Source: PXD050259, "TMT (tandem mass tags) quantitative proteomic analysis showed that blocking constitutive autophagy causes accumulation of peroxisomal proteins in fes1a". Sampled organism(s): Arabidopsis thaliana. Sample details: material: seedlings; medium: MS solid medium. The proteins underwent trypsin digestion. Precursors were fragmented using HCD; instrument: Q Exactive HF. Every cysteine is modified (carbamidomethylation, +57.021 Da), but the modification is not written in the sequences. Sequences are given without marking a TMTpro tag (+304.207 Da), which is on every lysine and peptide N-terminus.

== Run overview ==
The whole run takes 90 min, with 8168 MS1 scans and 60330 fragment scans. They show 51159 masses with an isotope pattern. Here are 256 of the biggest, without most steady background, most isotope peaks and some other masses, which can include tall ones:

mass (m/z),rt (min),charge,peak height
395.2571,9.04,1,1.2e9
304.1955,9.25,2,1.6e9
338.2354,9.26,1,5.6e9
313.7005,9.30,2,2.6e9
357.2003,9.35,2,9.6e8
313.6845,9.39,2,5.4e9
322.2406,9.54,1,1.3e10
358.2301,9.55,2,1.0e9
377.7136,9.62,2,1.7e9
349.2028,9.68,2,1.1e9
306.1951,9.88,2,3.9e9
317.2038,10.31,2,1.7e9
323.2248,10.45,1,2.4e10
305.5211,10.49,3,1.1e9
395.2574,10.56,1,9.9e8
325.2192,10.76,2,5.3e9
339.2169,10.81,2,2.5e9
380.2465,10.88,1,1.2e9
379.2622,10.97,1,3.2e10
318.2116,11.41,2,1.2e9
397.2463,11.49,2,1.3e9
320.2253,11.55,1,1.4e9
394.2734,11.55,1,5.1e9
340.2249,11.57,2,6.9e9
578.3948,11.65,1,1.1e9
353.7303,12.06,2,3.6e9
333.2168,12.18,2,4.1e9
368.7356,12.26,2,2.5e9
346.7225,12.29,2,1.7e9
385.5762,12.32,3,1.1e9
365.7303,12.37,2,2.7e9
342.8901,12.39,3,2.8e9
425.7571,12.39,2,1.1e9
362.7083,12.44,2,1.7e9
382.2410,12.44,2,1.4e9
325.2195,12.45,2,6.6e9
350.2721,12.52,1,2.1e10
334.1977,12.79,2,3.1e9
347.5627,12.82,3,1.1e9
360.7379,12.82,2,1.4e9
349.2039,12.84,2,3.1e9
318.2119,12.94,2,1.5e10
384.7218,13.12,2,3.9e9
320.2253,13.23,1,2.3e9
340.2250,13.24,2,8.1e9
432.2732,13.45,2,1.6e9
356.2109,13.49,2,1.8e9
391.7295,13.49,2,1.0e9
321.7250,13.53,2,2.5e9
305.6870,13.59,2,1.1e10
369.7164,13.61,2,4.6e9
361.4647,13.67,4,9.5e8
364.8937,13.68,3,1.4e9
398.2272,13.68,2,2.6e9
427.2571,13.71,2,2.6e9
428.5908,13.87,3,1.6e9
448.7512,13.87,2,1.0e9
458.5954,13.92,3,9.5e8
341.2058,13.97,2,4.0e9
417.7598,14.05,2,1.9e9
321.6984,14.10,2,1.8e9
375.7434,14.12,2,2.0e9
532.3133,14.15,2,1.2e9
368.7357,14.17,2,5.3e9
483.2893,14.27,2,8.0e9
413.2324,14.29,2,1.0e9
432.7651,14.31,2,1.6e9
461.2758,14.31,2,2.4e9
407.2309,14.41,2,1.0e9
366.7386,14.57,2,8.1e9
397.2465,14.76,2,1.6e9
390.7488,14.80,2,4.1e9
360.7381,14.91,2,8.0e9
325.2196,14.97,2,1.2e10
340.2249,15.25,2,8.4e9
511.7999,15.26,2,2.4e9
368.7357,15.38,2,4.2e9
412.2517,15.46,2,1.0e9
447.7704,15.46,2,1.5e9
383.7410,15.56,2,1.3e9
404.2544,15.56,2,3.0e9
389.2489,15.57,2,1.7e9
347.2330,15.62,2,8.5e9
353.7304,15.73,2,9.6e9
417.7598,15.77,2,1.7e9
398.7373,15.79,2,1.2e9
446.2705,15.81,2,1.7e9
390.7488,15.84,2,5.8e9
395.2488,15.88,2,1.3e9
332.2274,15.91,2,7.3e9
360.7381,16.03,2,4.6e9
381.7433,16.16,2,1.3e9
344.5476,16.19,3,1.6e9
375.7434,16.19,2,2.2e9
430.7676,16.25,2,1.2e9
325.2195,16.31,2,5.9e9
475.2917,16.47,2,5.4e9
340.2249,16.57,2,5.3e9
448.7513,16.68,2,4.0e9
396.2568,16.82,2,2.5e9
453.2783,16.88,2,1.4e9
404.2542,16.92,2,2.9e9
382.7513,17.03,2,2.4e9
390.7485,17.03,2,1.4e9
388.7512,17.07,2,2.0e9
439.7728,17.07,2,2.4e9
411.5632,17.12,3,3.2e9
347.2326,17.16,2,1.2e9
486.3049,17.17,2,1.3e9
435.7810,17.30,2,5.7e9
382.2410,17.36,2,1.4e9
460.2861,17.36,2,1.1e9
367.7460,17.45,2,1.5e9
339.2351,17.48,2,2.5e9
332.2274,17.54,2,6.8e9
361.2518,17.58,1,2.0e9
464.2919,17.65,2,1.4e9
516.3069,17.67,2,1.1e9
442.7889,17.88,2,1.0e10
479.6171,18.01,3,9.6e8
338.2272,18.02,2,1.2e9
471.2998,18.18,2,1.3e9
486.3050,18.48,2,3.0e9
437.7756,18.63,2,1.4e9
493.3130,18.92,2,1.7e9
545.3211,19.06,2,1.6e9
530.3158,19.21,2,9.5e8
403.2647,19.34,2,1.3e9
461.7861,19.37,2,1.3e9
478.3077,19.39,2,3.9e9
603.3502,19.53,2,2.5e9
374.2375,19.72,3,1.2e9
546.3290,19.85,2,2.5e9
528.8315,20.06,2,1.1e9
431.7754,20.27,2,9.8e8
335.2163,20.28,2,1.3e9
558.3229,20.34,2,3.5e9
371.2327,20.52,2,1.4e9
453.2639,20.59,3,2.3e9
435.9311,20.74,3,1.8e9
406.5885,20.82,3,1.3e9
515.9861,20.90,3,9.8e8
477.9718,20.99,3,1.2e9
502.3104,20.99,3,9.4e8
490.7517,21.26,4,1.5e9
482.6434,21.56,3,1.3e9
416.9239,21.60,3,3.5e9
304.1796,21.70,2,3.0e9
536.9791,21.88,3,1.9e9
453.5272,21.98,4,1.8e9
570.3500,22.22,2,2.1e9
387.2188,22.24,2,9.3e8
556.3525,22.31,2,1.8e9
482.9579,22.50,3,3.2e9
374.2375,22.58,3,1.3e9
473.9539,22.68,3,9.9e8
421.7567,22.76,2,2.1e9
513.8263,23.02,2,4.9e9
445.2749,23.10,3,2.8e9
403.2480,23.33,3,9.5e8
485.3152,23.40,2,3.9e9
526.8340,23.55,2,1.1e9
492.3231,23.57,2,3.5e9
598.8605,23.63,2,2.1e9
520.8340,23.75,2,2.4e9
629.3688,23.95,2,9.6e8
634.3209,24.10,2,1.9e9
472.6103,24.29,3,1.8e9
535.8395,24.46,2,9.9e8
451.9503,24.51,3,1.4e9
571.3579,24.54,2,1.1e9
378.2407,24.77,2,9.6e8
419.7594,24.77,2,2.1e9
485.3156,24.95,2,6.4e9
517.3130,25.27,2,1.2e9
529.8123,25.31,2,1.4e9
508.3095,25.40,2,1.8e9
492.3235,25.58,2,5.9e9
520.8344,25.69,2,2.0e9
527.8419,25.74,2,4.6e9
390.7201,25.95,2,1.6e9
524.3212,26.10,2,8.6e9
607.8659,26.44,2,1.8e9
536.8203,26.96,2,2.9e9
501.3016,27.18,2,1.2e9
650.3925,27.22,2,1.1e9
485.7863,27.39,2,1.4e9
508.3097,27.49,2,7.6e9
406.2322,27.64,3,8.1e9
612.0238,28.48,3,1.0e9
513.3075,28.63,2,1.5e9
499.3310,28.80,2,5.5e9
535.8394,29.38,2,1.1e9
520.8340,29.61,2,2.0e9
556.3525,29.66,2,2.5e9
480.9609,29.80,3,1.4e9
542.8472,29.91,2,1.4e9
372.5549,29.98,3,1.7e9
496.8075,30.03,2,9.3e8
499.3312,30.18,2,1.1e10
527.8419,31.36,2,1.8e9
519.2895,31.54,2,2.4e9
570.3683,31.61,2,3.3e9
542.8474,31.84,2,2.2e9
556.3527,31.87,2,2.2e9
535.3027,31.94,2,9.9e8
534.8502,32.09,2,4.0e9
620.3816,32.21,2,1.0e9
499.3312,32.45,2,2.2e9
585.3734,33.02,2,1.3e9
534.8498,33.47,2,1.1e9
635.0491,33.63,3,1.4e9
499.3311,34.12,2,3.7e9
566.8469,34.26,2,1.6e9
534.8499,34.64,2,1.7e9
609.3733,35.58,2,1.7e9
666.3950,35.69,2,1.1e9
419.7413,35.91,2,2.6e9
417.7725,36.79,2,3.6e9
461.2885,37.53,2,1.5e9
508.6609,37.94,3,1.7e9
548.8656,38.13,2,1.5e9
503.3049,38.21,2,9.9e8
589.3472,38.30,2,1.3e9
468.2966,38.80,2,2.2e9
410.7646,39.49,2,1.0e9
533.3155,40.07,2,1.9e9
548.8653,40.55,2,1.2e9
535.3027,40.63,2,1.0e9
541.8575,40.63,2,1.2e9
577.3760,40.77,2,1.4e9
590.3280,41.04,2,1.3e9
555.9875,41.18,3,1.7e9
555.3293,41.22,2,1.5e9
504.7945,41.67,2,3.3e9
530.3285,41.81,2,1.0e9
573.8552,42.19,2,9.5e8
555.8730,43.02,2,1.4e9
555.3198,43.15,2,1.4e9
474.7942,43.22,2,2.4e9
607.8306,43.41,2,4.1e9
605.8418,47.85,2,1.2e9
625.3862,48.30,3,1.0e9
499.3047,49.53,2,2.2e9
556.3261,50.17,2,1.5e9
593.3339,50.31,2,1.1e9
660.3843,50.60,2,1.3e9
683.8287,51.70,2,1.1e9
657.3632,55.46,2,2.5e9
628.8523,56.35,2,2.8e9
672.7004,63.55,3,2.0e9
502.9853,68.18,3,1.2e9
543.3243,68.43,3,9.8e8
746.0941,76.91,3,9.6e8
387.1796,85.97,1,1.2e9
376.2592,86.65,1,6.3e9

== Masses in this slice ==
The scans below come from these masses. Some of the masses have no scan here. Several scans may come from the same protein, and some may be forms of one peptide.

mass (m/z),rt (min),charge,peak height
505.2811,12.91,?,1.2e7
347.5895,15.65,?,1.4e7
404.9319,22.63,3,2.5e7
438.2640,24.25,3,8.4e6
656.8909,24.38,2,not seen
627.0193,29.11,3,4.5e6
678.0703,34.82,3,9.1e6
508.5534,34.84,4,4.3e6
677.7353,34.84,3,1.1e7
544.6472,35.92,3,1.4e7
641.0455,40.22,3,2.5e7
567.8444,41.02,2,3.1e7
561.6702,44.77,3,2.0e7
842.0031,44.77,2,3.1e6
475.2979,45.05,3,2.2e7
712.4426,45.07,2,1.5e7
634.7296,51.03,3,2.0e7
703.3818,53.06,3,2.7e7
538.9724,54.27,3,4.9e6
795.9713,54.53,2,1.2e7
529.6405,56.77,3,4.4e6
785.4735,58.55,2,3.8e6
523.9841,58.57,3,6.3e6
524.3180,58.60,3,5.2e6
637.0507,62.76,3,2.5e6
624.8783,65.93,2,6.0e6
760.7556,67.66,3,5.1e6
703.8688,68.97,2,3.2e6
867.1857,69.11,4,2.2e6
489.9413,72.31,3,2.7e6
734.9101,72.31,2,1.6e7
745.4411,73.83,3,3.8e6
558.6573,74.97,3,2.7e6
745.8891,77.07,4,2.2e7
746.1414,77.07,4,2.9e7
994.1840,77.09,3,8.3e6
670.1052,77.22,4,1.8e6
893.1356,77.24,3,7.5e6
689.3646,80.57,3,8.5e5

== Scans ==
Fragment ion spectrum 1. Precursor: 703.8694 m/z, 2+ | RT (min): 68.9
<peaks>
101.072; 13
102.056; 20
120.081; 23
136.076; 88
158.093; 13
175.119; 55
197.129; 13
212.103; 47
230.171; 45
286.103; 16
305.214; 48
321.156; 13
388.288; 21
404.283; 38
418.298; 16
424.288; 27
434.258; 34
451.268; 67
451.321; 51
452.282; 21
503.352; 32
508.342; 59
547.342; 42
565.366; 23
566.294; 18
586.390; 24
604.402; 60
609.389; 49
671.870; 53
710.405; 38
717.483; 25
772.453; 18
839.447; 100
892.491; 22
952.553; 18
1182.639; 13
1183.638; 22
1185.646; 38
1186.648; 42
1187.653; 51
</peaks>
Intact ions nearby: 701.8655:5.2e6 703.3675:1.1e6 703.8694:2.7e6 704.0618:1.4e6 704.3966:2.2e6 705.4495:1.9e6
Explained peaks: 136.076 -> Y immonium, 451.268 -> y3, 175.119 -> y1, 671.870 -> parent-CH4SO(2+), 305.214 -> tag ion, 424.288 -> a1, 565.366 -> b2, 120.081 -> F immonium, 452.282 -> b1, 102.056 -> E immonium, 566.294 -> y4, 321.156 -> y2-NH3, 158.093 -> y1-NH3
Shortlist:
1. FLM[Oxidation]EDLYR - 0.99
Protein: Pyrophosphate--fructose 6-phosphate 1-phosphotransferase subunit alpha 1 (PFP-ALPHA1, Q9SYP2)

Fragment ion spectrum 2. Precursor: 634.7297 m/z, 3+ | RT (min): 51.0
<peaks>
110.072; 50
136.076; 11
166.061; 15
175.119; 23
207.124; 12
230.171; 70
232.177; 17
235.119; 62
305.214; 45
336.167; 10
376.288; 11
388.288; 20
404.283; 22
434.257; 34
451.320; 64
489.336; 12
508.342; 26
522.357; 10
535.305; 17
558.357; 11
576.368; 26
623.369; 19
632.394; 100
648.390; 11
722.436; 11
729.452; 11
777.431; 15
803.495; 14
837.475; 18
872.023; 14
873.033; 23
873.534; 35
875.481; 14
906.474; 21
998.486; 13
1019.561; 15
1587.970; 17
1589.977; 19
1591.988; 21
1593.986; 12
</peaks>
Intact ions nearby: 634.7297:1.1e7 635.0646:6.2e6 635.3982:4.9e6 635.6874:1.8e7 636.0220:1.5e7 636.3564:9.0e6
Explained peaks: 451.320 -> y1, 305.214 -> tag ion, 434.257 -> b1, 906.474 -> b5, 535.305 -> b2, 777.431 -> b4, 1019.561 -> b6, 648.390 -> b3
Shortlist:
1. ETIEELKK - 0.99
Protein: 3-hydroxyisobutyryl-CoA hydrolase-like protein 3, mitochondrial (At4g13360, Q9T0K7) (or a close relative)
Probable second peptide in the scan: VIDPHTVDVDGK (3+, m/z 635.03): 508.342 -> y2, 623.369 -> y3, 632.394 -> b3, 722.436 -> y4, 729.452 -> b4

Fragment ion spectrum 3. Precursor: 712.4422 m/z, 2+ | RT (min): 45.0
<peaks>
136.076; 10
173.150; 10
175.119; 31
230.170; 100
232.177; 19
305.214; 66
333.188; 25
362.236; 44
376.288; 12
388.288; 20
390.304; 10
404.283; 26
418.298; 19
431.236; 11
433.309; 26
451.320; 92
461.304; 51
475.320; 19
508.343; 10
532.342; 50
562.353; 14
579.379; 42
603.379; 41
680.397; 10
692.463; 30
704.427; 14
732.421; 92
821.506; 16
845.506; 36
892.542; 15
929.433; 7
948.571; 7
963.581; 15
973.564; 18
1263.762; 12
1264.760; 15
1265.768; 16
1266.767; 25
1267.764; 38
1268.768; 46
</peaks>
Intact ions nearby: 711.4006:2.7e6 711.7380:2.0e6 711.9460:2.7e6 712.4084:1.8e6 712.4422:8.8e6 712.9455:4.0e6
Explained peaks: 732.421 -> b5, 451.320 -> y1, 305.214 -> tag ion, 461.304 -> b2, 532.342 -> b3, 362.236 -> b1, 579.379 -> y2, 603.379 -> b4, 845.506 -> b6, 692.463 -> y3, 433.309 -> a2, 973.564 -> b7, 821.506 -> y4, 892.542 -> y5, 963.581 -> y6, 704.427 -> a5, 562.353 -> y2-NH3
Shortlist:
1. GVAAEIQK - 0.99
Protein: 3-hydroxyisobutyryl-CoA hydrolase-like protein 3, mitochondrial (At4g13360, Q9T0K7)

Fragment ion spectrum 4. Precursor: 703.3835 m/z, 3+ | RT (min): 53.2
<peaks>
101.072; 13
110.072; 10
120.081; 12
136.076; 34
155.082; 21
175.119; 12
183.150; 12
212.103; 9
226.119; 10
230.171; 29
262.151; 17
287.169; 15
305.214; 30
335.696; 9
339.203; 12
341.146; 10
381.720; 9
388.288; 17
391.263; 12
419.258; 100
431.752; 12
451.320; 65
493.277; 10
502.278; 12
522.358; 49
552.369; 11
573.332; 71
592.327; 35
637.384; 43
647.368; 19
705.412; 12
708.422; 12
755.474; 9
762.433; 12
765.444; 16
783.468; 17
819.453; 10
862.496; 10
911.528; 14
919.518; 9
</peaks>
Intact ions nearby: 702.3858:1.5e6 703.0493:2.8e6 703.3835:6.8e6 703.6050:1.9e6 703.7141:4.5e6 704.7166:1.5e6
Explained peaks: 419.258 -> b1, 573.332 -> b3, 451.320 -> y1, 522.358 -> y2, 637.384 -> y3, 136.076 -> Y immonium, 305.214 -> tag ion, 155.082 -> int PG, 783.468 -> b5, 765.444 -> y5, 911.528 -> b6, 101.072 -> Q immonium, 431.752 -> y6(2+), 708.422 -> y4, 339.203 -> int PLQ, 391.263 -> a1, 341.146 -> int PGAD, 226.119 -> int PGA, 493.277 -> int PGPLQ, 862.496 -> y6, 919.518 -> y7, 755.474 -> a5, 212.103 -> int GPG
Shortlist:
1. NPGPLQYDGPGADAK - 0.99
Protein: Pyrophosphate--fructose 6-phosphate 1-phosphotransferase subunit alpha 1 (PFP-ALPHA1, Q9SYP2)
Probable second peptide in the scan: TADLGGSSTTTDFTK (3+, m/z 704.05): 552.369 -> y2, 592.327 -> b3, 705.412 -> b4, 762.433 -> b5, 819.453 -> b6

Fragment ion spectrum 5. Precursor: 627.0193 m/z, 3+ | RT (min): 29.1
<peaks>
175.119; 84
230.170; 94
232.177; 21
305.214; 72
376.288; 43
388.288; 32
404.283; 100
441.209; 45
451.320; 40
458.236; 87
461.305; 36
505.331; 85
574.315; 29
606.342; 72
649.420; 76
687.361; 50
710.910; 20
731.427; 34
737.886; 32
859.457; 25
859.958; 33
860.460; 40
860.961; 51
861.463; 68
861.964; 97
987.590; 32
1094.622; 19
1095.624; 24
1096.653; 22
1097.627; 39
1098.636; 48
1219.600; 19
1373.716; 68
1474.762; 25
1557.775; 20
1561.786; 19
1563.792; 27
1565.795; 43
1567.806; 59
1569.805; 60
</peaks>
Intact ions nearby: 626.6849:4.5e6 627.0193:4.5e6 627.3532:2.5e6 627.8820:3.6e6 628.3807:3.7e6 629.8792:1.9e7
Explained peaks: 404.283 -> b1, 458.236 -> y4, 505.331 -> b2, 175.119 -> y1, 305.214 -> tag ion, 1373.716 -> y9, 687.361 -> y9(2+), 441.209 -> y4-NH3, 376.288 -> a1, 731.427 -> b4, 737.886 -> y10(2+), 987.590 -> y6, 574.315 -> y7(2+), 1474.762 -> y10, 710.910 -> b7(2+)
Shortlist:
1. VTPECPKPGER picked at isotope +1 - 0.99
Protein: ALBINO3-like protein 1, chloroplastic (ALB4, Q9FYL3)

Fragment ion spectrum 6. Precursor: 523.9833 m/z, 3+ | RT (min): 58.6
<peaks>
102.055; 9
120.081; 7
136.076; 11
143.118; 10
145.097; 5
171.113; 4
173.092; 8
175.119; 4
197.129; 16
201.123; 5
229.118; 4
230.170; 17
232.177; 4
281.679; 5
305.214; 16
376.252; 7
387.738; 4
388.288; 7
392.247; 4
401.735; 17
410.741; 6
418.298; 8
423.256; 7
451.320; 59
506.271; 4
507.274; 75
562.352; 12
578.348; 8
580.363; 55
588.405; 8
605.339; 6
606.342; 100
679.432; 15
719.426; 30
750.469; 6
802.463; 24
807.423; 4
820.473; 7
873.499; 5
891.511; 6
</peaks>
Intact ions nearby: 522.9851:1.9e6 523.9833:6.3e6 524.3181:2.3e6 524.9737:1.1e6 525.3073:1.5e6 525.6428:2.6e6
Explained peaks: 606.342 -> b3, 507.274 -> b2, 451.320 -> y1, 580.363 -> y2, 719.426 -> b4, 802.463 -> b5-H2O, 305.214 -> tag ion, 679.432 -> y3, 562.352 -> y2-H2O, 143.118 -> int AV-CO, 102.055 -> E immonium, 578.348 -> a3, 173.092 -> int TA, 820.473 -> b5, 891.511 -> b6, 750.469 -> y4, 145.097 -> int TA-CO, 201.123 -> int VE-CO, 281.679 -> y2-H2O(2+), 873.499 -> b6-H2O, 171.113 -> int AV, 392.247 -> b1, 229.118 -> int VE
Shortlist:
1. SDVLTAVEK - 0.99
Protein: Cycloartenol-C-24-methyltransferase (SMT1, Q9LM02)

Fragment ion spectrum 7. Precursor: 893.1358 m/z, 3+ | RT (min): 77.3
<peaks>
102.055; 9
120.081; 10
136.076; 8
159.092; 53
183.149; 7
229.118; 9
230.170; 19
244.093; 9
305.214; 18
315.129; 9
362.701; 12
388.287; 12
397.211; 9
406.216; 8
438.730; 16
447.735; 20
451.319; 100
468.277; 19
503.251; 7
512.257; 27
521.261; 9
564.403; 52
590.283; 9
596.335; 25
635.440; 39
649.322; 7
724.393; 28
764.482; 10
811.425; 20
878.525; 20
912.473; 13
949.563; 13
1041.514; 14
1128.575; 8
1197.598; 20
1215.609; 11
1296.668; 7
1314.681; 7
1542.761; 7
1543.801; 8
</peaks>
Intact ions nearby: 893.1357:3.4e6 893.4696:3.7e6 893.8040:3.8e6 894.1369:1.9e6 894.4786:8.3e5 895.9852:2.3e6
Explained peaks: 451.319 -> y1, 159.092 -> W immonium, 564.403 -> y2, 635.440 -> y3, 724.393 -> b3, 596.335 -> b2, 878.525 -> y5, 811.425 -> b4, 468.277 -> b1, 305.214 -> tag ion, 1041.514 -> b6, 949.563 -> y6, 912.473 -> b5, 764.482 -> y4, 315.129 -> int ANE, 244.093 -> int NE, 229.118 -> int VE, 102.055 -> E immonium, 136.076 -> Y immonium, 1542.761 -> b11
Shortlist:
1. YQQSTESSVVEWANEALK - 0.99
Protein: 3-hydroxyisobutyryl-CoA hydrolase-like protein 3, mitochondrial (At4g13360, Q9T0K7)

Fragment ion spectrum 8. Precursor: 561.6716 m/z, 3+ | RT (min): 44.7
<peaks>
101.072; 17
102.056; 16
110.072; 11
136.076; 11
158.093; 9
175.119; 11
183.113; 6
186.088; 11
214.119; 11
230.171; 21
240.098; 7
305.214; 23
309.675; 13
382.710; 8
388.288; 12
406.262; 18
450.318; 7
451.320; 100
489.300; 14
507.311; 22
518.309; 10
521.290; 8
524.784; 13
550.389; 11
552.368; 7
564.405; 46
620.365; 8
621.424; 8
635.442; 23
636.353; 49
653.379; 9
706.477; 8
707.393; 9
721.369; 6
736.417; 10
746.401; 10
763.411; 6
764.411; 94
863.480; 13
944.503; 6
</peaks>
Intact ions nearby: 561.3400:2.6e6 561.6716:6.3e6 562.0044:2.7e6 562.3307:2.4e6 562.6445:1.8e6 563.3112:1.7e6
Explained peaks: 451.320 -> y1, 764.411 -> b4, 636.353 -> b3, 564.405 -> y2, 305.214 -> tag ion, 635.442 -> y3, 507.311 -> b2, 406.262 -> b1, 101.072 -> Q immonium, 102.056 -> E immonium, 489.300 -> b2-H2O, 863.480 -> b5, 186.088 -> int NA, 214.119 -> int VN, 736.417 -> a4, 746.401 -> b4-H2O, 158.093 -> int NA-CO, 706.477 -> y4
Shortlist:
1. TTEQVNAALK - 0.99
Protein: Pyrophosphate--fructose 6-phosphate 1-phosphotransferase subunit alpha 1 (PFP-ALPHA1, Q9SYP2) (or a close relative)

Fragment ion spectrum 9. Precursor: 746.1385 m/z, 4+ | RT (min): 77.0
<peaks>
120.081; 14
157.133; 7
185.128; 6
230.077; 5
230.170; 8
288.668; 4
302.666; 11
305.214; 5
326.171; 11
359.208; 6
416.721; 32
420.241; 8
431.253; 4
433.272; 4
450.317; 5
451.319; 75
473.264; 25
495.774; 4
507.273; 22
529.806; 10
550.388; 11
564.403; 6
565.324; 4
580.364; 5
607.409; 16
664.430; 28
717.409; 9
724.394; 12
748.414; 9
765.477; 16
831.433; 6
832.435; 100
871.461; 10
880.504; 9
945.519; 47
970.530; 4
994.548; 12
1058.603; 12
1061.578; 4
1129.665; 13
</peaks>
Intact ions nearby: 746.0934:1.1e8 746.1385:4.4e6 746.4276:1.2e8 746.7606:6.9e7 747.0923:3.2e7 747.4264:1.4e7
Explained peaks: 451.319 -> y1, 120.081 -> F immonium, 724.394 -> b4, 871.461 -> b5, 564.403 -> y2, 305.214 -> tag ion, 433.272 -> b1, 970.530 -> b6
Shortlist:
1. QFSGFVSDDSIGEQAAALDSSLK picked at isotope +1 - 0.70
2. QFSGFVSDDSIGEQ[Deamidated]AAALDSSLK - 0.20
The extra dalton could be deamidation or an isotope peak.
Protein: hypothetical protein (AXX17_At1g17890, A0A178W6J0)

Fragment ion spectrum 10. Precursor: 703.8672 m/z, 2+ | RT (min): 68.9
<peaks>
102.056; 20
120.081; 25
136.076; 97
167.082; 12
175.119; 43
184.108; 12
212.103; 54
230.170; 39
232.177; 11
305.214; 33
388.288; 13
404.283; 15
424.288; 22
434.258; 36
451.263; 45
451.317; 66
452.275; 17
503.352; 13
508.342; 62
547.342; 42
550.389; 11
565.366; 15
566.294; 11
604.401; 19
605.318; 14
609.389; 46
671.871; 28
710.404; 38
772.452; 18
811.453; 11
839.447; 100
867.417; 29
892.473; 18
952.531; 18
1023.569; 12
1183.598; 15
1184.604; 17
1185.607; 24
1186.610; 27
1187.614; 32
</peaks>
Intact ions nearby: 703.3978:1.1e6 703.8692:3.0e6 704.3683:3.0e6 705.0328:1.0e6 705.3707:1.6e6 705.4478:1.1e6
The same precursor as scan 1 and at about the same time. Recurring here: scan 1's b1, b2, y1, y3 and y4.
Explained peaks: 136.076 -> Y immonium, 451.263 -> y3, 175.119 -> y1, 305.214 -> tag ion, 671.871 -> parent-CH4SO(2+), 120.081 -> F immonium, 424.288 -> a1, 102.056 -> E immonium, 892.473 -> b5-CH4SO, 452.275 -> b1, 565.366 -> b2, 566.294 -> y4
Shortlist:
1. FLM[Oxidation]EDLYR - 0.99
Protein: Pyrophosphate--fructose 6-phosphate 1-phosphotransferase subunit alpha 1 (PFP-ALPHA1, Q9SYP2)

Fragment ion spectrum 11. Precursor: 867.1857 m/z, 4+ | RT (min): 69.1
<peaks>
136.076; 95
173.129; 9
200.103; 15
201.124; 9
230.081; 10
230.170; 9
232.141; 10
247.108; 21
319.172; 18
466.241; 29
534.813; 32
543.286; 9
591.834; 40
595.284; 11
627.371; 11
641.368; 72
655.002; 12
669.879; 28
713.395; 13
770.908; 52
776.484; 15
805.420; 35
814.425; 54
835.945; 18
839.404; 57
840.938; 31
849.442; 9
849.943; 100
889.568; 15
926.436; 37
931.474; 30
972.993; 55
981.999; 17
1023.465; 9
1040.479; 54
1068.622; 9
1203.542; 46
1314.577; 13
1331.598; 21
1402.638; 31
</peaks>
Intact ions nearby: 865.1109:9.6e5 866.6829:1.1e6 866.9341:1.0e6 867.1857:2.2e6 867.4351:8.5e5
Explained peaks: 849.943 -> b12(2+), 136.076 -> Y immonium, 641.368 -> b7(2+), 839.404 -> y7, 972.993 -> b14-H2O(2+), 814.425 -> b11(2+), 1040.479 -> y9, 770.908 -> b10(2+), 1203.542 -> y10, 591.834 -> b6(2+), 926.436 -> y8, 805.420 -> b11-H2O(2+), 534.813 -> b4(2+), 840.938 -> b12-H2O(2+), 1402.638 -> y12, 931.474 -> b13(2+), 466.241 -> y4, 669.879 -> b8(2+), 1331.598 -> y11, 319.172 -> y3, 981.999 -> b14(2+), 200.103 -> int AQ, 713.395 -> b9(2+), 1314.577 -> y11-NH3, 595.284 -> y5, 232.141 -> y2, 1068.622 -> b4, 173.129 -> int TV-CO, 201.124 -> int TV
Shortlist:
1. SKEDGGVGSDSAYTVAQYNSPFEFSGR picked at isotope +2 - 0.99
Protein: hypothetical protein (AXX17_At1g17890, A0A178W6J0)

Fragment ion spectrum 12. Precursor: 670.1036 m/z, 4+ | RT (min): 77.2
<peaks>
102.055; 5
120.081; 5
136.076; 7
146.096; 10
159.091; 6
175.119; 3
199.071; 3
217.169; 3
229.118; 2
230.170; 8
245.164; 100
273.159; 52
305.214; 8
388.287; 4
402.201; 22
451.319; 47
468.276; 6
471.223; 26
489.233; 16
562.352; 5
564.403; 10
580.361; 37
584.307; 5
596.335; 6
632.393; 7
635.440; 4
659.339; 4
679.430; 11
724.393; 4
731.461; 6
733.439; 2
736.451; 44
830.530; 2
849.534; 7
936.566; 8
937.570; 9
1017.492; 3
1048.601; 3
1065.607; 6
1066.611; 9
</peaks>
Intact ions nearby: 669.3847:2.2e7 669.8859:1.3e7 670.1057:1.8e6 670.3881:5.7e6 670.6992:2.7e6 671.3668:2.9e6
Same neutral mass as scan 7, at another charge and at about the same time. Shared peaks include scan 7's b1, b2, b3, y1, y2 and y3.
Explained peaks: 451.319 -> y1, 564.403 -> y2, 305.214 -> tag ion, 136.076 -> Y immonium, 159.091 -> W immonium, 468.276 -> b1, 596.335 -> b2, 102.055 -> E immonium, 724.393 -> b3, 635.440 -> y3
Shortlist:
1. YQQSTESSVVEWANEALK - 0.90
Protein: 3-hydroxyisobutyryl-CoA hydrolase-like protein 3, mitochondrial (At4g13360, Q9T0K7)

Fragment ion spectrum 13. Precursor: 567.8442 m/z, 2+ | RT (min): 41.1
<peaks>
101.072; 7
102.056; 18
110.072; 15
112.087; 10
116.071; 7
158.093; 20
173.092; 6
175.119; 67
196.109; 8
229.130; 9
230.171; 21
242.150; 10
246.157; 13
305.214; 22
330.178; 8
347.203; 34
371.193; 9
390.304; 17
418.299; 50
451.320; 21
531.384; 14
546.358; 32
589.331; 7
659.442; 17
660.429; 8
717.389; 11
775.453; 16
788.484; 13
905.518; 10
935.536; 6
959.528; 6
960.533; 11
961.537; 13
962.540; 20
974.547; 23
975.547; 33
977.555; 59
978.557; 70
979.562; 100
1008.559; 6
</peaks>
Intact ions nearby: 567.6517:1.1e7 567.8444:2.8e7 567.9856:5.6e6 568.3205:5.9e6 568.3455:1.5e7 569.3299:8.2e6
Explained peaks: 175.119 -> y1, 418.299 -> b1, 347.203 -> y3, 546.358 -> b2, 305.214 -> tag ion, 158.093 -> y1-NH3, 102.056 -> E immonium, 659.442 -> b3, 390.304 -> a1, 788.484 -> b4, 246.157 -> y2, 717.389 -> y6, 112.087 -> R-NH3 immonium, 371.193 -> int QLE, 229.130 -> y2-NH3, 330.178 -> y3-NH3, 101.072 -> Q immonium, 589.331 -> y5
Shortlist:
1. IQLETAR - 0.99
Protein: ALBINO3-like protein 1, chloroplastic (ALB4, Q9FYL3)

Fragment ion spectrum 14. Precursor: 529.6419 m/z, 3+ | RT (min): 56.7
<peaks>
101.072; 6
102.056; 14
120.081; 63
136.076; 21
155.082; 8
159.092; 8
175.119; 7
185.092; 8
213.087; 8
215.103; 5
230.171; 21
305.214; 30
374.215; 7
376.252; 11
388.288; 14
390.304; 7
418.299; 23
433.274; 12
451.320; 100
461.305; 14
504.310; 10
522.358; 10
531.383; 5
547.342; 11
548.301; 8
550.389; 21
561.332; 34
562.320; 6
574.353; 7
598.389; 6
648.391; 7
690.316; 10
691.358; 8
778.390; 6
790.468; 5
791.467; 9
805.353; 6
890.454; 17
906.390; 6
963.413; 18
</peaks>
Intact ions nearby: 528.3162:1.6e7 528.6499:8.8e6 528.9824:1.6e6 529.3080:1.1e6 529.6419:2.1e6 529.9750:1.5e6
Explained peaks: 451.320 -> y1, 120.081 -> F immonium, 561.332 -> b4, 305.214 -> tag ion, 550.389 -> y2, 890.454 -> b7, 433.274 -> b2, 376.252 -> b1, 504.310 -> b3, 215.103 -> int VD
Shortlist:
1. AGAGVDDFVK - 0.99
Protein: 3-hydroxyisobutyryl-CoA hydrolase-like protein 3, mitochondrial (At4g13360, Q9T0K7)

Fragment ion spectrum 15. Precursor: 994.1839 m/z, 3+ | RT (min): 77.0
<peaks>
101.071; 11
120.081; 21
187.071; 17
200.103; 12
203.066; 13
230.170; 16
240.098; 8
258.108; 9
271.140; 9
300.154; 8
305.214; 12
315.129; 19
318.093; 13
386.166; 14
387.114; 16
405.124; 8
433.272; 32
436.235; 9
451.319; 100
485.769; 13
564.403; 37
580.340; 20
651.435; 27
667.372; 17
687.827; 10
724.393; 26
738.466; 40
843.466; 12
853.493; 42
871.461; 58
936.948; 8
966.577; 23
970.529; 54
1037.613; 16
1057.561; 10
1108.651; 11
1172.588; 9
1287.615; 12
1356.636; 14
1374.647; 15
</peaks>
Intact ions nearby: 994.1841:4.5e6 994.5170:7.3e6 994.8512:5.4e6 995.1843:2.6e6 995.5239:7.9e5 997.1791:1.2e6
Explained peaks: 451.319 -> y1, 871.461 -> b5, 970.529 -> b6, 853.493 -> y5, 738.466 -> y4, 564.403 -> y2, 433.272 -> b1, 651.435 -> y3, 724.393 -> b4, 966.577 -> y6, 120.081 -> F immonium, 580.340 -> b2, 315.129 -> int GEQ, 667.372 -> b3, 187.071 -> int GE, 1037.613 -> y7, 1374.647 -> b10, 386.166 -> int GEQA, 1356.636 -> b10-H2O, 203.066 -> int SD, 318.093 -> int SDD, 200.103 -> int QA, 1287.615 -> b9, 305.214 -> tag ion, 843.466 -> a5, 101.071 -> Q immonium, 1108.651 -> y8, 1057.561 -> b7, 1172.588 -> b8, 258.108 -> int EQ, 271.140 -> int QAA, 405.124 -> int SDDS, 300.154 -> int IGE, 240.098 -> int EQ-H2O
Shortlist:
1. QFSGFVSDDSIGEQAAALDSSLK - 0.99
Protein: hypothetical protein (AXX17_At1g17890, A0A178W6J0)

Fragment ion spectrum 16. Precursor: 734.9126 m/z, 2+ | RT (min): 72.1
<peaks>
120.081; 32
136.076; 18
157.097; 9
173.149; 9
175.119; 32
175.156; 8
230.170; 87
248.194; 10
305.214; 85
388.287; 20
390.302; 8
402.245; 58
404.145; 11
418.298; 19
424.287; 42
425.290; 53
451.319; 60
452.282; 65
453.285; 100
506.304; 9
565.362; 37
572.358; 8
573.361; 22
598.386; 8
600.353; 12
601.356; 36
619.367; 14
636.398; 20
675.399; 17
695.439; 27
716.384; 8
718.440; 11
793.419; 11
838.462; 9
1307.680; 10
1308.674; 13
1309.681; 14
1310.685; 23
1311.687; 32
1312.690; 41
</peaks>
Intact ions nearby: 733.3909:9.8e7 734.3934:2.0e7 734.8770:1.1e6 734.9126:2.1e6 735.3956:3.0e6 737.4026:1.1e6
Explained peaks: 305.214 -> tag ion, 402.245 -> y3, 175.119 -> y1, 418.298 -> b1, 136.076 -> Y immonium, 675.399 -> b3, 793.419 -> y6, 838.462 -> b4, 390.302 -> a1
Shortlist:
1. LQEYLDQVR picked at isotope +1 - 0.98
Protein: Pyrophosphate--fructose 6-phosphate 1-phosphotransferase subunit alpha 1 (PFP-ALPHA1, Q9SYP2) (or a close relative)

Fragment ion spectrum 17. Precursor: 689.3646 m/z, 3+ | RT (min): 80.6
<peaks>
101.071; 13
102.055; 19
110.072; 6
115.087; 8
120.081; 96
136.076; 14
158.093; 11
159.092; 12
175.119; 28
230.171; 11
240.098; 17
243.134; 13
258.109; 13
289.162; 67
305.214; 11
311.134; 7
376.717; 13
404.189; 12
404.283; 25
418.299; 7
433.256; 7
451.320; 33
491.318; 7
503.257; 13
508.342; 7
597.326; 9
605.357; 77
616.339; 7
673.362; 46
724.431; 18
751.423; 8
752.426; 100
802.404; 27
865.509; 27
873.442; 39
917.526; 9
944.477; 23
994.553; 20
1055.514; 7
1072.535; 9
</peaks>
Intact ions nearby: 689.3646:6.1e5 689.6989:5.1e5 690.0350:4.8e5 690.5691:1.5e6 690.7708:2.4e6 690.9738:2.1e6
Explained peaks: 752.426 -> b4, 120.081 -> F immonium, 605.357 -> b3, 289.162 -> y3, 673.362 -> y7, 873.442 -> y9, 175.119 -> y1, 802.404 -> y8, 865.509 -> b5, 404.283 -> b1, 944.477 -> y10, 994.553 -> b6, 102.055 -> E immonium, 724.431 -> a4, 240.098 -> int EQ-H2O, 101.071 -> Q immonium, 243.134 -> int LE, 258.109 -> int EQ, 503.257 -> y5, 404.189 -> y4, 158.093 -> y1-NH3, 305.214 -> tag ion, 1072.535 -> y11, 616.339 -> y6, 1055.514 -> y11-NH3, 491.318 -> b2
Shortlist:
1. VSNFLEQAAEGLVDGGR - 0.99
Protein: Cycloartenol-C-24-methyltransferase (SMT1, Q9LM02)

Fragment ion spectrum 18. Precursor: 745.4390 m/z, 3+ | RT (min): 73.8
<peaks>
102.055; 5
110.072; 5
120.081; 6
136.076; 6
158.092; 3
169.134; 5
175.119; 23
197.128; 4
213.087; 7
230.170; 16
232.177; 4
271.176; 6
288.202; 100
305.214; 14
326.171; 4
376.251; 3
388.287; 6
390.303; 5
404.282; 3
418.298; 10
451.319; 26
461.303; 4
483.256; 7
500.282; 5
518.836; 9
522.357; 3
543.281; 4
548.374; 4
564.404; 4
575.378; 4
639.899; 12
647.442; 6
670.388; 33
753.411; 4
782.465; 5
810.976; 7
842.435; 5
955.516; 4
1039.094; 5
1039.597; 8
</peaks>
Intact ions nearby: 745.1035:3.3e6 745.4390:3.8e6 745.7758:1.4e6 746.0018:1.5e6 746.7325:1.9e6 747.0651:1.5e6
Explained peaks: 288.202 -> y2, 670.388 -> y6, 175.119 -> y1, 305.214 -> tag ion, 639.899 -> b6(2+), 418.298 -> b1, 518.836 -> b4(2+), 213.087 -> int PD, 483.256 -> y4-NH3, 810.976 -> b10(2+), 271.176 -> y2-NH3, 390.303 -> a1, 842.435 -> y8, 782.465 -> b9(2+), 102.055 -> E immonium, 500.282 -> y4, 575.378 -> b5(2+), 955.516 -> y9, 326.171 -> int LPD, 158.092 -> y1-NH3
Shortlist:
1. IKGEIEIGDGLPDIR picked at isotope +1 - 0.99
Protein: Cycloartenol-C-24-methyltransferase (SMT1, Q9LM02)

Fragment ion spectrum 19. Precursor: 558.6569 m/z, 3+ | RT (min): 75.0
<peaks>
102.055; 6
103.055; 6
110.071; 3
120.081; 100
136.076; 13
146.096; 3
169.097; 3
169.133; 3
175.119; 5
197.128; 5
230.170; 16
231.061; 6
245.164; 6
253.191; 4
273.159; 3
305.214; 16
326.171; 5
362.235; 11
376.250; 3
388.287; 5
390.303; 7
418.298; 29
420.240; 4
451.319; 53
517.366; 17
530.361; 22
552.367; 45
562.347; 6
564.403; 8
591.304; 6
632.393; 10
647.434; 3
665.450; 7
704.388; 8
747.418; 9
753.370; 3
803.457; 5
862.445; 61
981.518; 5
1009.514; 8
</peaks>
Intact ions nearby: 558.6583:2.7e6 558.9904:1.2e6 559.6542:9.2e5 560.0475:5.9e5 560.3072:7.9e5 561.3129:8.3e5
Explained peaks: 120.081 -> F immonium, 862.445 -> b5, 451.319 -> y1, 552.367 -> y2, 418.298 -> b1, 517.366 -> b2, 305.214 -> tag ion, 632.393 -> b3, 747.418 -> b4, 1009.514 -> b6, 390.303 -> a1, 665.450 -> y3, 231.061 -> int DD, 981.518 -> a6, 647.434 -> y3-H2O
Shortlist:
1. LVDDDFLTK - 0.99
Protein: Uncharacterized protein T7N22.8 (T7N22.8, Q9C719)

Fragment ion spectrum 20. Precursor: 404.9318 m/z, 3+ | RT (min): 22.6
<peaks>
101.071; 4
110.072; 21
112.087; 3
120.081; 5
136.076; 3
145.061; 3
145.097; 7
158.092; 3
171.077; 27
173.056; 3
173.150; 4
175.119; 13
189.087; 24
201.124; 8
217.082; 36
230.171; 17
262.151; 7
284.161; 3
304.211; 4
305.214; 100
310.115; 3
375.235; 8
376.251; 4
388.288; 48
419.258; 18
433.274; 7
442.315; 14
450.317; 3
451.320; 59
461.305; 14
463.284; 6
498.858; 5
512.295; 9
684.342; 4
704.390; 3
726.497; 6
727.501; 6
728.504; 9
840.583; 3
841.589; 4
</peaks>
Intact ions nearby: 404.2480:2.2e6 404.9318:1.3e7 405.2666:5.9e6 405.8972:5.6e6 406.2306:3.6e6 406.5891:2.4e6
Explained peaks: no assignments
Shortlist: unknown

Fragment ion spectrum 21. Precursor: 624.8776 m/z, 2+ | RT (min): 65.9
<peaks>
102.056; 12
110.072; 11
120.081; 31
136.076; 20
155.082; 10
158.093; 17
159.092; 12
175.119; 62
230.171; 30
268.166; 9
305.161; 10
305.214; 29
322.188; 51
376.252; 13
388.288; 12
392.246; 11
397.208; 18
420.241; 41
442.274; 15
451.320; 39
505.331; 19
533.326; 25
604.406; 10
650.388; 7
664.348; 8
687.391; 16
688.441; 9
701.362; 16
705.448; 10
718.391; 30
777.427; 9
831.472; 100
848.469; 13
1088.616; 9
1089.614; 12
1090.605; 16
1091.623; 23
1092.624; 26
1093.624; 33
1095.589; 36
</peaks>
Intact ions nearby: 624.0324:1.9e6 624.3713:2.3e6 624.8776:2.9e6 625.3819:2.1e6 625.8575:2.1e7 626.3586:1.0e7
Explained peaks: 175.119 -> y1, 305.214 -> tag ion, 158.093 -> y1-NH3, 848.469 -> b5, 102.056 -> E immonium, 777.427 -> b4, 664.348 -> b3
Shortlist:
1. EETLALLR - 0.90
Protein: Trihelix transcription factor GTL1 (GTL1, Q9C882)

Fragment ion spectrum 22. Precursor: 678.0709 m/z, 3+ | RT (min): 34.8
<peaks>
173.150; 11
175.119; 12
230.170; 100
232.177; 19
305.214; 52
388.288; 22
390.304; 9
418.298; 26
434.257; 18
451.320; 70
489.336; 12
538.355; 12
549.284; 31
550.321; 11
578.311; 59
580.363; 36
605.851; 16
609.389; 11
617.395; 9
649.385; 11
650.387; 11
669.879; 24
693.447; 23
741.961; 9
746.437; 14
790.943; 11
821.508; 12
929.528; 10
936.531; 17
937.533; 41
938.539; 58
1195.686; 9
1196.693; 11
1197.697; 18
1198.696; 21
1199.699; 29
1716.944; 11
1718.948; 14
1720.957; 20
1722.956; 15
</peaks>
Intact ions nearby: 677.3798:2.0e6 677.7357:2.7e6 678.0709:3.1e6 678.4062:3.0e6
Explained peaks: 451.320 -> y1, 305.214 -> tag ion, 580.363 -> y2, 549.284 -> b2, 669.879 -> b6(2+), 693.447 -> y3, 434.257 -> b1, 605.851 -> b5(2+), 821.508 -> y4, 650.387 -> int DKT isotope, 649.385 -> int DKT, 790.943 -> b8(2+), 741.961 -> y7(2+)
Shortlist:
1. EDKTQQIEK picked at isotope +1 - 0.99
Protein: ALBINO3-like protein 1, chloroplastic (ALB4, Q9FYL3)

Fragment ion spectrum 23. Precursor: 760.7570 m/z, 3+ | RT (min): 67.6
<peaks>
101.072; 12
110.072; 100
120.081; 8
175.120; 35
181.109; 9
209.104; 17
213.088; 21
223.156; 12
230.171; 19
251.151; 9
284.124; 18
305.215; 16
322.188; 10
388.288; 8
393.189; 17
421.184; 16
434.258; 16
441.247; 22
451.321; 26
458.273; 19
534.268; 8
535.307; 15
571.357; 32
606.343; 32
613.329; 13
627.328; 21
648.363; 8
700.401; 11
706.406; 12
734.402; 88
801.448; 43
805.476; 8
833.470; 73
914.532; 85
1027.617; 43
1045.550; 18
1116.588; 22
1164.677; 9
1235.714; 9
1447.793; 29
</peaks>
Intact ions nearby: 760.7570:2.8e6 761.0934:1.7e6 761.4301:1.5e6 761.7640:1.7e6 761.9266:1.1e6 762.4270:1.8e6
Explained peaks: 110.072 -> H immonium, 734.402 -> b4, 914.532 -> y8, 833.470 -> b5, 1027.617 -> y9, 801.448 -> y7, 175.120 -> y1, 606.343 -> b3, 571.357 -> y5, 1447.793 -> y13, 441.247 -> y4-NH3, 1116.588 -> b8, 627.328 -> b9(2+), 213.088 -> int PD, 458.273 -> y4, 284.124 -> int PDA, 1045.550 -> b7, 209.104 -> int AH, 305.215 -> tag ion, 434.258 -> b1, 421.184 -> int PDAH, 535.307 -> b2, 706.406 -> a4, 101.072 -> Q immonium, 223.156 -> int HI-CO, 700.401 -> y6, 322.188 -> int AHI, 1235.714 -> y11, 1164.677 -> y10, 251.151 -> int HI, 181.109 -> int AH-CO, 805.476 -> a5, 534.268 -> int PDAHI
Shortlist:
1. ETAQVPDAHIITELPSVR - 0.99
Protein: Pyrophosphate--fructose 6-phosphate 1-phosphotransferase subunit alpha 1 (PFP-ALPHA1, Q9SYP2)

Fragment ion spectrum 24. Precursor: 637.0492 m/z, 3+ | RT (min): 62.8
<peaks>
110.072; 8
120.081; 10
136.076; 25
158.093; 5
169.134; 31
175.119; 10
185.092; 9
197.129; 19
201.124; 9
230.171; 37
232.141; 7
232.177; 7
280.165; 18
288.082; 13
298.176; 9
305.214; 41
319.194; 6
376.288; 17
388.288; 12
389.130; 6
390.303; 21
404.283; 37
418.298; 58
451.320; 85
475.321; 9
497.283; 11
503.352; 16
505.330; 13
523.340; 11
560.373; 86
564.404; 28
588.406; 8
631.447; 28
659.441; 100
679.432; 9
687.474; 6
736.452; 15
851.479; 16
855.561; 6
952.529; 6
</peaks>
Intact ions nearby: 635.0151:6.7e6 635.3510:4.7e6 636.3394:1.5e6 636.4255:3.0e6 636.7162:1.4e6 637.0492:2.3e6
Explained peaks: 659.441 -> b4, 560.373 -> b3, 451.320 -> y1, 305.214 -> tag ion, 404.283 -> b1, 169.134 -> int VP-CO, 631.447 -> a4, 564.404 -> y2, 197.129 -> int VP, 280.165 -> int PVT-H2O, 376.288 -> a1, 851.479 -> y5, 503.352 -> b2, 736.452 -> y4, 288.082 -> int N[Deamidated]GD, 679.432 -> y3, 298.176 -> int PVT, 201.124 -> int VT, 855.561 -> b6, 952.529 -> y6, 389.130 -> int TN[Deamidated]GD
Shortlist:
1. VVGVPVTTN[Deamidated]GDLK picked at isotope +1 - 0.90
Protein: Pyrophosphate--fructose 6-phosphate 1-phosphotransferase subunit alpha 1 (PFP-ALPHA1, Q9SYP2)

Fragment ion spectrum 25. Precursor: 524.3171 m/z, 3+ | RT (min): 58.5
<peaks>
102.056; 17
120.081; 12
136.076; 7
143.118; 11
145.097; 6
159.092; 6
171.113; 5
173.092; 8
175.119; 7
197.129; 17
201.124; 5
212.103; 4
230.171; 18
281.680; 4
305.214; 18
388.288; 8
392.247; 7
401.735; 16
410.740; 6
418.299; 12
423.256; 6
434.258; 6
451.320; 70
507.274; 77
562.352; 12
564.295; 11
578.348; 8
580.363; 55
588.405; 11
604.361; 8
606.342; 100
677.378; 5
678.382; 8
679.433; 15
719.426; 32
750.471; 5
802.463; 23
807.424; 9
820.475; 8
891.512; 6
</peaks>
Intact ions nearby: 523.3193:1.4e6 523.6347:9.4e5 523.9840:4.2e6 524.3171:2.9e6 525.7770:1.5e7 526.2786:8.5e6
Explained peaks: 606.342 -> b3, 507.274 -> b2, 451.320 -> y1, 580.363 -> y2, 719.426 -> b4, 802.463 -> b5-H2O, 305.214 -> tag ion, 102.056 -> E immonium, 679.433 -> y3, 562.352 -> y2-H2O, 143.118 -> int AV-CO, 578.348 -> a3, 173.092 -> int TA, 820.475 -> b5, 392.247 -> b1, 145.097 -> int TA-CO, 891.512 -> b6, 750.471 -> y4, 171.113 -> int AV, 281.680 -> y2-H2O(2+)
Shortlist:
1. SDVLTAVEK picked at isotope +1 - 0.99
Protein: Cycloartenol-C-24-methyltransferase (SMT1, Q9LM02)

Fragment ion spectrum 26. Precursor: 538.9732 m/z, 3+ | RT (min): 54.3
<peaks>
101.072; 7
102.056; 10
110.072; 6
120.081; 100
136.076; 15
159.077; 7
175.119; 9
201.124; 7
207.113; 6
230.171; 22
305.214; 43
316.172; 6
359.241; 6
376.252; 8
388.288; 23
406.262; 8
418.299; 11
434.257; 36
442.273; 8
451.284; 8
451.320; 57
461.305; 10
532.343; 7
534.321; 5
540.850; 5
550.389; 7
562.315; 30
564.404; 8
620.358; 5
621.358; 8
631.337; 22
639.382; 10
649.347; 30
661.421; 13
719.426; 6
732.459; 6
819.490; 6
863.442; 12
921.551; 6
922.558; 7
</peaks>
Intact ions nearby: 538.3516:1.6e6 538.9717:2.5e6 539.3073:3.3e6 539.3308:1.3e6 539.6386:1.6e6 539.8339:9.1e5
Explained peaks: 451.320 -> y1, 305.214 -> tag ion, 863.442 -> b5, 418.299 -> b1, 639.382 -> y3, 102.056 -> E immonium, 532.343 -> b2
Shortlist:
1. INSEDIGMK - 0.85
Protein: hypothetical protein (AT9943_LOCUS15550, A0A7G2F2R3)

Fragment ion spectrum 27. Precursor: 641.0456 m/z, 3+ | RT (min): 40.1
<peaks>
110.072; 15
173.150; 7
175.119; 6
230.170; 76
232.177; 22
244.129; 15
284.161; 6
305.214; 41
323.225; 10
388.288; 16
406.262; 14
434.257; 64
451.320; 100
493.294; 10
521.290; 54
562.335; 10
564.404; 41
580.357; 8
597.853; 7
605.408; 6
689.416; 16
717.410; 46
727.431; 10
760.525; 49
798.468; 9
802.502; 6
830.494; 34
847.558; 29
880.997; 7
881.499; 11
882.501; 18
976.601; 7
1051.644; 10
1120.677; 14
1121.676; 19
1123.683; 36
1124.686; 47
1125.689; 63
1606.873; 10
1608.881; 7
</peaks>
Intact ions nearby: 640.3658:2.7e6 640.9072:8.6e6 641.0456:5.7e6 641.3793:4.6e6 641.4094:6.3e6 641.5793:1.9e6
Explained peaks: 451.320 -> y1, 305.214 -> tag ion, 727.431 -> y3, 562.335 -> b4(2+), 798.468 -> y4, 580.357 -> y2, 597.853 -> b5(2+), 976.601 -> b3-H2O
Shortlist:
1. KEQEAFEK - 0.98
Protein: NADH dehydrogenase [ubiquinone] 1 alpha subcomplex subunit 8-A (At3g06310, Q9SQT4) (or a close relative)

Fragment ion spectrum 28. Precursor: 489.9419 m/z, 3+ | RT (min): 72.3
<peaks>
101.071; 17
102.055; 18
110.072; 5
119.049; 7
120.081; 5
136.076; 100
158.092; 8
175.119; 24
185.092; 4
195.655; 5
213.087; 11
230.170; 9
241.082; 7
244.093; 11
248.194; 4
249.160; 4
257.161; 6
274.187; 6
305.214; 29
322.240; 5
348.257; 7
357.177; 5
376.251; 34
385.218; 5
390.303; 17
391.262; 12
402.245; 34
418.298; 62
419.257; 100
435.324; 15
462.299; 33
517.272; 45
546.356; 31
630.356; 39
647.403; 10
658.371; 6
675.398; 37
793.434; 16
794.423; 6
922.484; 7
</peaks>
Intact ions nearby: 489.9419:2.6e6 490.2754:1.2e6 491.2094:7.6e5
Explained peaks: 136.076 -> Y immonium, 418.298 -> b1, 517.272 -> y4, 630.356 -> y5, 675.398 -> b3, 402.245 -> y3, 546.356 -> b2, 305.214 -> tag ion, 175.119 -> y1, 102.055 -> E immonium, 101.071 -> Q immonium, 390.303 -> a1, 244.093 -> int DQ, 647.403 -> a3, 158.092 -> y1-NH3, 257.161 -> y2-NH3, 274.187 -> y2, 658.371 -> b3-NH3, 385.218 -> y3-NH3, 357.177 -> int LDQ
Shortlist:
1. LQEYLDQVR - 0.99
Protein: Pyrophosphate--fructose 6-phosphate 1-phosphotransferase subunit alpha 1 (PFP-ALPHA1, Q9SYP2) (or a close relative)

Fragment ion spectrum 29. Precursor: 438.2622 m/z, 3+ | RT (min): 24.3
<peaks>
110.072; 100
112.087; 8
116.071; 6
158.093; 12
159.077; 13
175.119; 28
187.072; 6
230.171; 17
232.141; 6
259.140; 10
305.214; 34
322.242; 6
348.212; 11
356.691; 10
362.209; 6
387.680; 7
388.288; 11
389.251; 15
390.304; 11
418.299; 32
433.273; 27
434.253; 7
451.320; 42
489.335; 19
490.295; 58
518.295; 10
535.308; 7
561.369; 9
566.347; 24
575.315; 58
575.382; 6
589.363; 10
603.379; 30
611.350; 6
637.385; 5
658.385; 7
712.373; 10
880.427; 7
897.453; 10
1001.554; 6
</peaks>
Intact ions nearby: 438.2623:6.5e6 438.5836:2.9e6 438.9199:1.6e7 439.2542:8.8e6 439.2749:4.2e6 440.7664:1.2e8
Explained peaks: 490.295 -> b2, 451.320 -> y1, 305.214 -> tag ion, 433.273 -> b1, 566.347 -> y2, 589.363 -> b3, 561.369 -> a3, 658.385 -> b4-H2O, 637.385 -> y3
Shortlist:
1. QGVSADK - 0.99
Protein: Pyrophosphate--fructose 6-phosphate 1-phosphotransferase subunit alpha 1 (PFP-ALPHA1, Q9SYP2)
Probable second peptide in the scan: LANHGELTR (3+, m/z 438.92): 175.119 -> y1, 389.251 -> y3, 489.335 -> b2, 518.295 -> y4, 575.315 -> y5, 603.379 -> b3, 712.373 -> y6, 897.453 -> y8

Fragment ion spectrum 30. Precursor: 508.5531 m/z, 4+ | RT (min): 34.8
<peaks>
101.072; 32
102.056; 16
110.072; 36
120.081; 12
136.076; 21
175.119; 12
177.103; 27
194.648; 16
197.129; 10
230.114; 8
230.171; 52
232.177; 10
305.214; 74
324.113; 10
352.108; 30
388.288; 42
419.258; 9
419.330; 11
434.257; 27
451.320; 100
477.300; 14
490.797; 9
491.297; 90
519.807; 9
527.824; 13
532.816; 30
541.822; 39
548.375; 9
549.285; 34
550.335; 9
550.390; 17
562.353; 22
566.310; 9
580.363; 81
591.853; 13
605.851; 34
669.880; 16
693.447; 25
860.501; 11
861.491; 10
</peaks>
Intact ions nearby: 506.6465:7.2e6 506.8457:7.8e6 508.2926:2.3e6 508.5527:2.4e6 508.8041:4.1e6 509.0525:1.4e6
Explained peaks: 451.320 -> y1, 491.297 -> b3(2+), 580.363 -> y2, 305.214 -> tag ion, 541.822 -> b4(2+), 549.285 -> b2, 605.851 -> b5(2+), 101.072 -> Q immonium, 532.816 -> b4-H2O(2+), 434.257 -> b1, 693.447 -> y3, 562.353 -> y2-H2O, 669.880 -> b6(2+), 102.056 -> E immonium, 230.114 -> int TQ
Shortlist:
1. EDKTQQIEK - 0.99
Protein: ALBINO3-like protein 1, chloroplastic (ALB4, Q9FYL3)

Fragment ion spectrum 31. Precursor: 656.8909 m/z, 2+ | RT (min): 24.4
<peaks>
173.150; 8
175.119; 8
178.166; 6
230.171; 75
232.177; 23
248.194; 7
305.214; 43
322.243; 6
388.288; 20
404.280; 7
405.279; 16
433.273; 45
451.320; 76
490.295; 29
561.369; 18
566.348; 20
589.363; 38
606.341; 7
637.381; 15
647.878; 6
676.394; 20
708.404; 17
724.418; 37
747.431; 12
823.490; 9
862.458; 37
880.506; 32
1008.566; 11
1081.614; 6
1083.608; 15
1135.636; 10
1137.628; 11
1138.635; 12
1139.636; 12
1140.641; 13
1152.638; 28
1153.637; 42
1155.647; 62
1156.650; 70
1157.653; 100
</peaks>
The same neutral mass as scan 29, at another charge and at about the same time. Shared peaks include scan 29's b1, b2, b3, y1, y2 and y3.
Explained peaks: 451.320 -> y1, 433.273 -> b1, 305.214 -> tag ion, 589.363 -> b3, 724.418 -> y4, 862.458 -> b6, 880.506 -> y6, 490.295 -> b2, 676.394 -> b4, 566.348 -> y2, 561.369 -> a3, 405.279 -> a1, 637.381 -> y3, 747.431 -> b5, 823.490 -> y5, 647.878 -> parent-H2O(2+)
Shortlist:
1. QGVSADK - 0.99
Protein: Pyrophosphate--fructose 6-phosphate 1-phosphotransferase subunit alpha 1 (PFP-ALPHA1, Q9SYP2)

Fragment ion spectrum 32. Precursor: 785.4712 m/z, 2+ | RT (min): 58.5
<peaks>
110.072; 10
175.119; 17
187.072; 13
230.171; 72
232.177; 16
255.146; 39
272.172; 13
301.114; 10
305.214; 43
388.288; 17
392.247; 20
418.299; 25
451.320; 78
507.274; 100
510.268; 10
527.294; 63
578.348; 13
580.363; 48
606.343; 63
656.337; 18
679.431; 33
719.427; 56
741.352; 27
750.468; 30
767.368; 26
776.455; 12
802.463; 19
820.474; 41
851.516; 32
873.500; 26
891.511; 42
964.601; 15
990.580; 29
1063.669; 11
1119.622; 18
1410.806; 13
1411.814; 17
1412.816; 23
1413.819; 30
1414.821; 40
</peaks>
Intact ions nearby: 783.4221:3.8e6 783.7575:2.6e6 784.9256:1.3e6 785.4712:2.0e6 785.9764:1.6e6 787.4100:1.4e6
Same neutral mass as scan 6, in a different charge state and at about the same time. Shared peaks include scan 6's b3, b4, b5, b6, y1, y2, y3 and y4.
Explained peaks: 507.274 -> b2, 451.320 -> y1, 606.343 -> b3, 719.427 -> b4, 580.363 -> y2, 305.214 -> tag ion, 891.511 -> b6, 820.474 -> b5, 679.431 -> y3, 851.516 -> y5, 750.468 -> y4, 990.580 -> b7, 873.500 -> b6-H2O, 392.247 -> b1, 802.463 -> b5-H2O, 1119.622 -> b8, 964.601 -> y6, 578.348 -> a3, 1063.669 -> y7
Shortlist:
1. SDVLTAVEK - 0.99
Protein: Cycloartenol-C-24-methyltransferase (SMT1, Q9LM02)

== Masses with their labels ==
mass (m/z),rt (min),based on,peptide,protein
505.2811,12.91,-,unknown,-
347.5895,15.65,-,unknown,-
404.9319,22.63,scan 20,unknown,-
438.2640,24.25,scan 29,QGVSADK,PFP-ALPHA1
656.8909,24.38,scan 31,QGVSADK,PFP-ALPHA1
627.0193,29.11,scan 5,VTPECPKPGER picked at isotope +1,ALB4
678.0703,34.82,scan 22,EDKTQQIEK picked at isotope +1,ALB4
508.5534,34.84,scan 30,EDKTQQIEK,ALB4
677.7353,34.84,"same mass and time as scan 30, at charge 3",EDKTQQIEK,ALB4
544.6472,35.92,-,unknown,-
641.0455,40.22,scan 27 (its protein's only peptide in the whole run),KEQEAFEK,At3g06310 (or a close relative) (rests on one peptide)
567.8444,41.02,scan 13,IQLETAR,ALB4
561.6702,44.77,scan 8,TTEQVNAALK,PFP-ALPHA1 (or a close relative)
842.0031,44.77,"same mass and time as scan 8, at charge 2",TTEQVNAALK,PFP-ALPHA1 (or a close relative)
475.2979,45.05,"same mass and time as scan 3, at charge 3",GVAAEIQK,At4g13360
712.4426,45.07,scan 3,GVAAEIQK,At4g13360
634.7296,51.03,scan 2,ETIEELKK,At4g13360 (or a close relative)
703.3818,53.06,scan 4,NPGPLQYDGPGADAK,PFP-ALPHA1
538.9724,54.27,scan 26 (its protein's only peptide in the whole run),INSEDIGMK,hypothetical protein (A0A7G2F2R3) (rests on one peptide)
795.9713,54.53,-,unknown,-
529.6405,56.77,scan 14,AGAGVDDFVK,At4g13360
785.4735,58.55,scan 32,SDVLTAVEK,SMT1
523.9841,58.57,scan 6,SDVLTAVEK,SMT1
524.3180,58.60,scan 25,SDVLTAVEK picked at isotope +1,SMT1
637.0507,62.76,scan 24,VVGVPVTTN[Deamidated]GDLK picked at isotope +1,PFP-ALPHA1
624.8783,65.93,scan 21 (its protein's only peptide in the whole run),EETLALLR,GTL1 (rests on one peptide)
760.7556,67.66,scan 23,ETAQVPDAHIITELPSVR,PFP-ALPHA1
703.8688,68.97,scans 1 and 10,FLM[Oxidation]EDLYR,PFP-ALPHA1
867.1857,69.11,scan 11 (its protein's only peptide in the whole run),SKEDGGVGSDSAYTVAQYNSPFEFSGR picked at isotope +2,hypothetical protein (A0A178W6J0) (rests on one peptide)
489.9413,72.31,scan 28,LQEYLDQVR,PFP-ALPHA1 (or a close relative)
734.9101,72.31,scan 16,LQEYLDQVR picked at isotope +1,PFP-ALPHA1 (or a close relative)
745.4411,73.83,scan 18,IKGEIEIGDGLPDIR picked at isotope +1,SMT1
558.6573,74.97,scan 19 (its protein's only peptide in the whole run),LVDDDFLTK,T7N22.8 (rests on one peptide)
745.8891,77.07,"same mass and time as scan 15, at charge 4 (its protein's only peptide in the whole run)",QFSGFVSDDSIGEQAAALDSSLK,hypothetical protein (A0A178W6J0) (rests on one peptide)
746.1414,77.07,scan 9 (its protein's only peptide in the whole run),QFSGFVSDDSIGEQAAALDSSLK picked at isotope +1 (uncertain),hypothetical protein (A0A178W6J0) (rests on one peptide)
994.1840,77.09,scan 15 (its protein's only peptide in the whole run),QFSGFVSDDSIGEQAAALDSSLK,hypothetical protein (A0A178W6J0) (rests on one peptide)
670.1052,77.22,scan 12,YQQSTESSVVEWANEALK,At4g13360
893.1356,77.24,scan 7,YQQSTESSVVEWANEALK,At4g13360
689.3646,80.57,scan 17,VSNFLEQAAEGLVDGGR,SMT1

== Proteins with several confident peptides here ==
- Scans 1, 4, 8, 10, 16, 23, 24, 28, 29 and 31: 7 peptides of Pyrophosphate--fructose 6-phosphate 1-phosphotransferase subunit alpha 1 (PFP-ALPHA1, Q9SYP2). These scans cover residues 71-88, 165-174, 212-224, 348-354, 531-553 and 571-579 of its 614 residues. 2 of the peptides could also come from a close relative.
- Scans 2, 3, 7, 12 and 14: 4 peptides of 3-hydroxyisobutyryl-CoA hydrolase-like protein 3, mitochondrial (At4g13360, Q9T0K7). These scans cover residues 42-51, 115-122 and 296-321 of its 421 residues. 1 of the peptides could also come from a close relative.
- Scans 5, 13, 22 and 30: 3 peptides of ALBINO3-like protein 1, chloroplastic (ALB4, Q9FYL3). These scans cover residues 174-180, 356-364 and 389-399 of its 499 residues.
- Scans 6, 17, 18, 25 and 32: 3 peptides of Cycloartenol-C-24-methyltransferase (SMT1, Q9LM02). These scans cover residues 14-22, 216-230 and 304-320 of its 336 residues.
- Scans 9, 11 and 15: 2 peptides of hypothetical protein (AXX17_At1g17890, A0A178W6J0). These scans cover residues 161-183 and 194-220 of its 232 residues.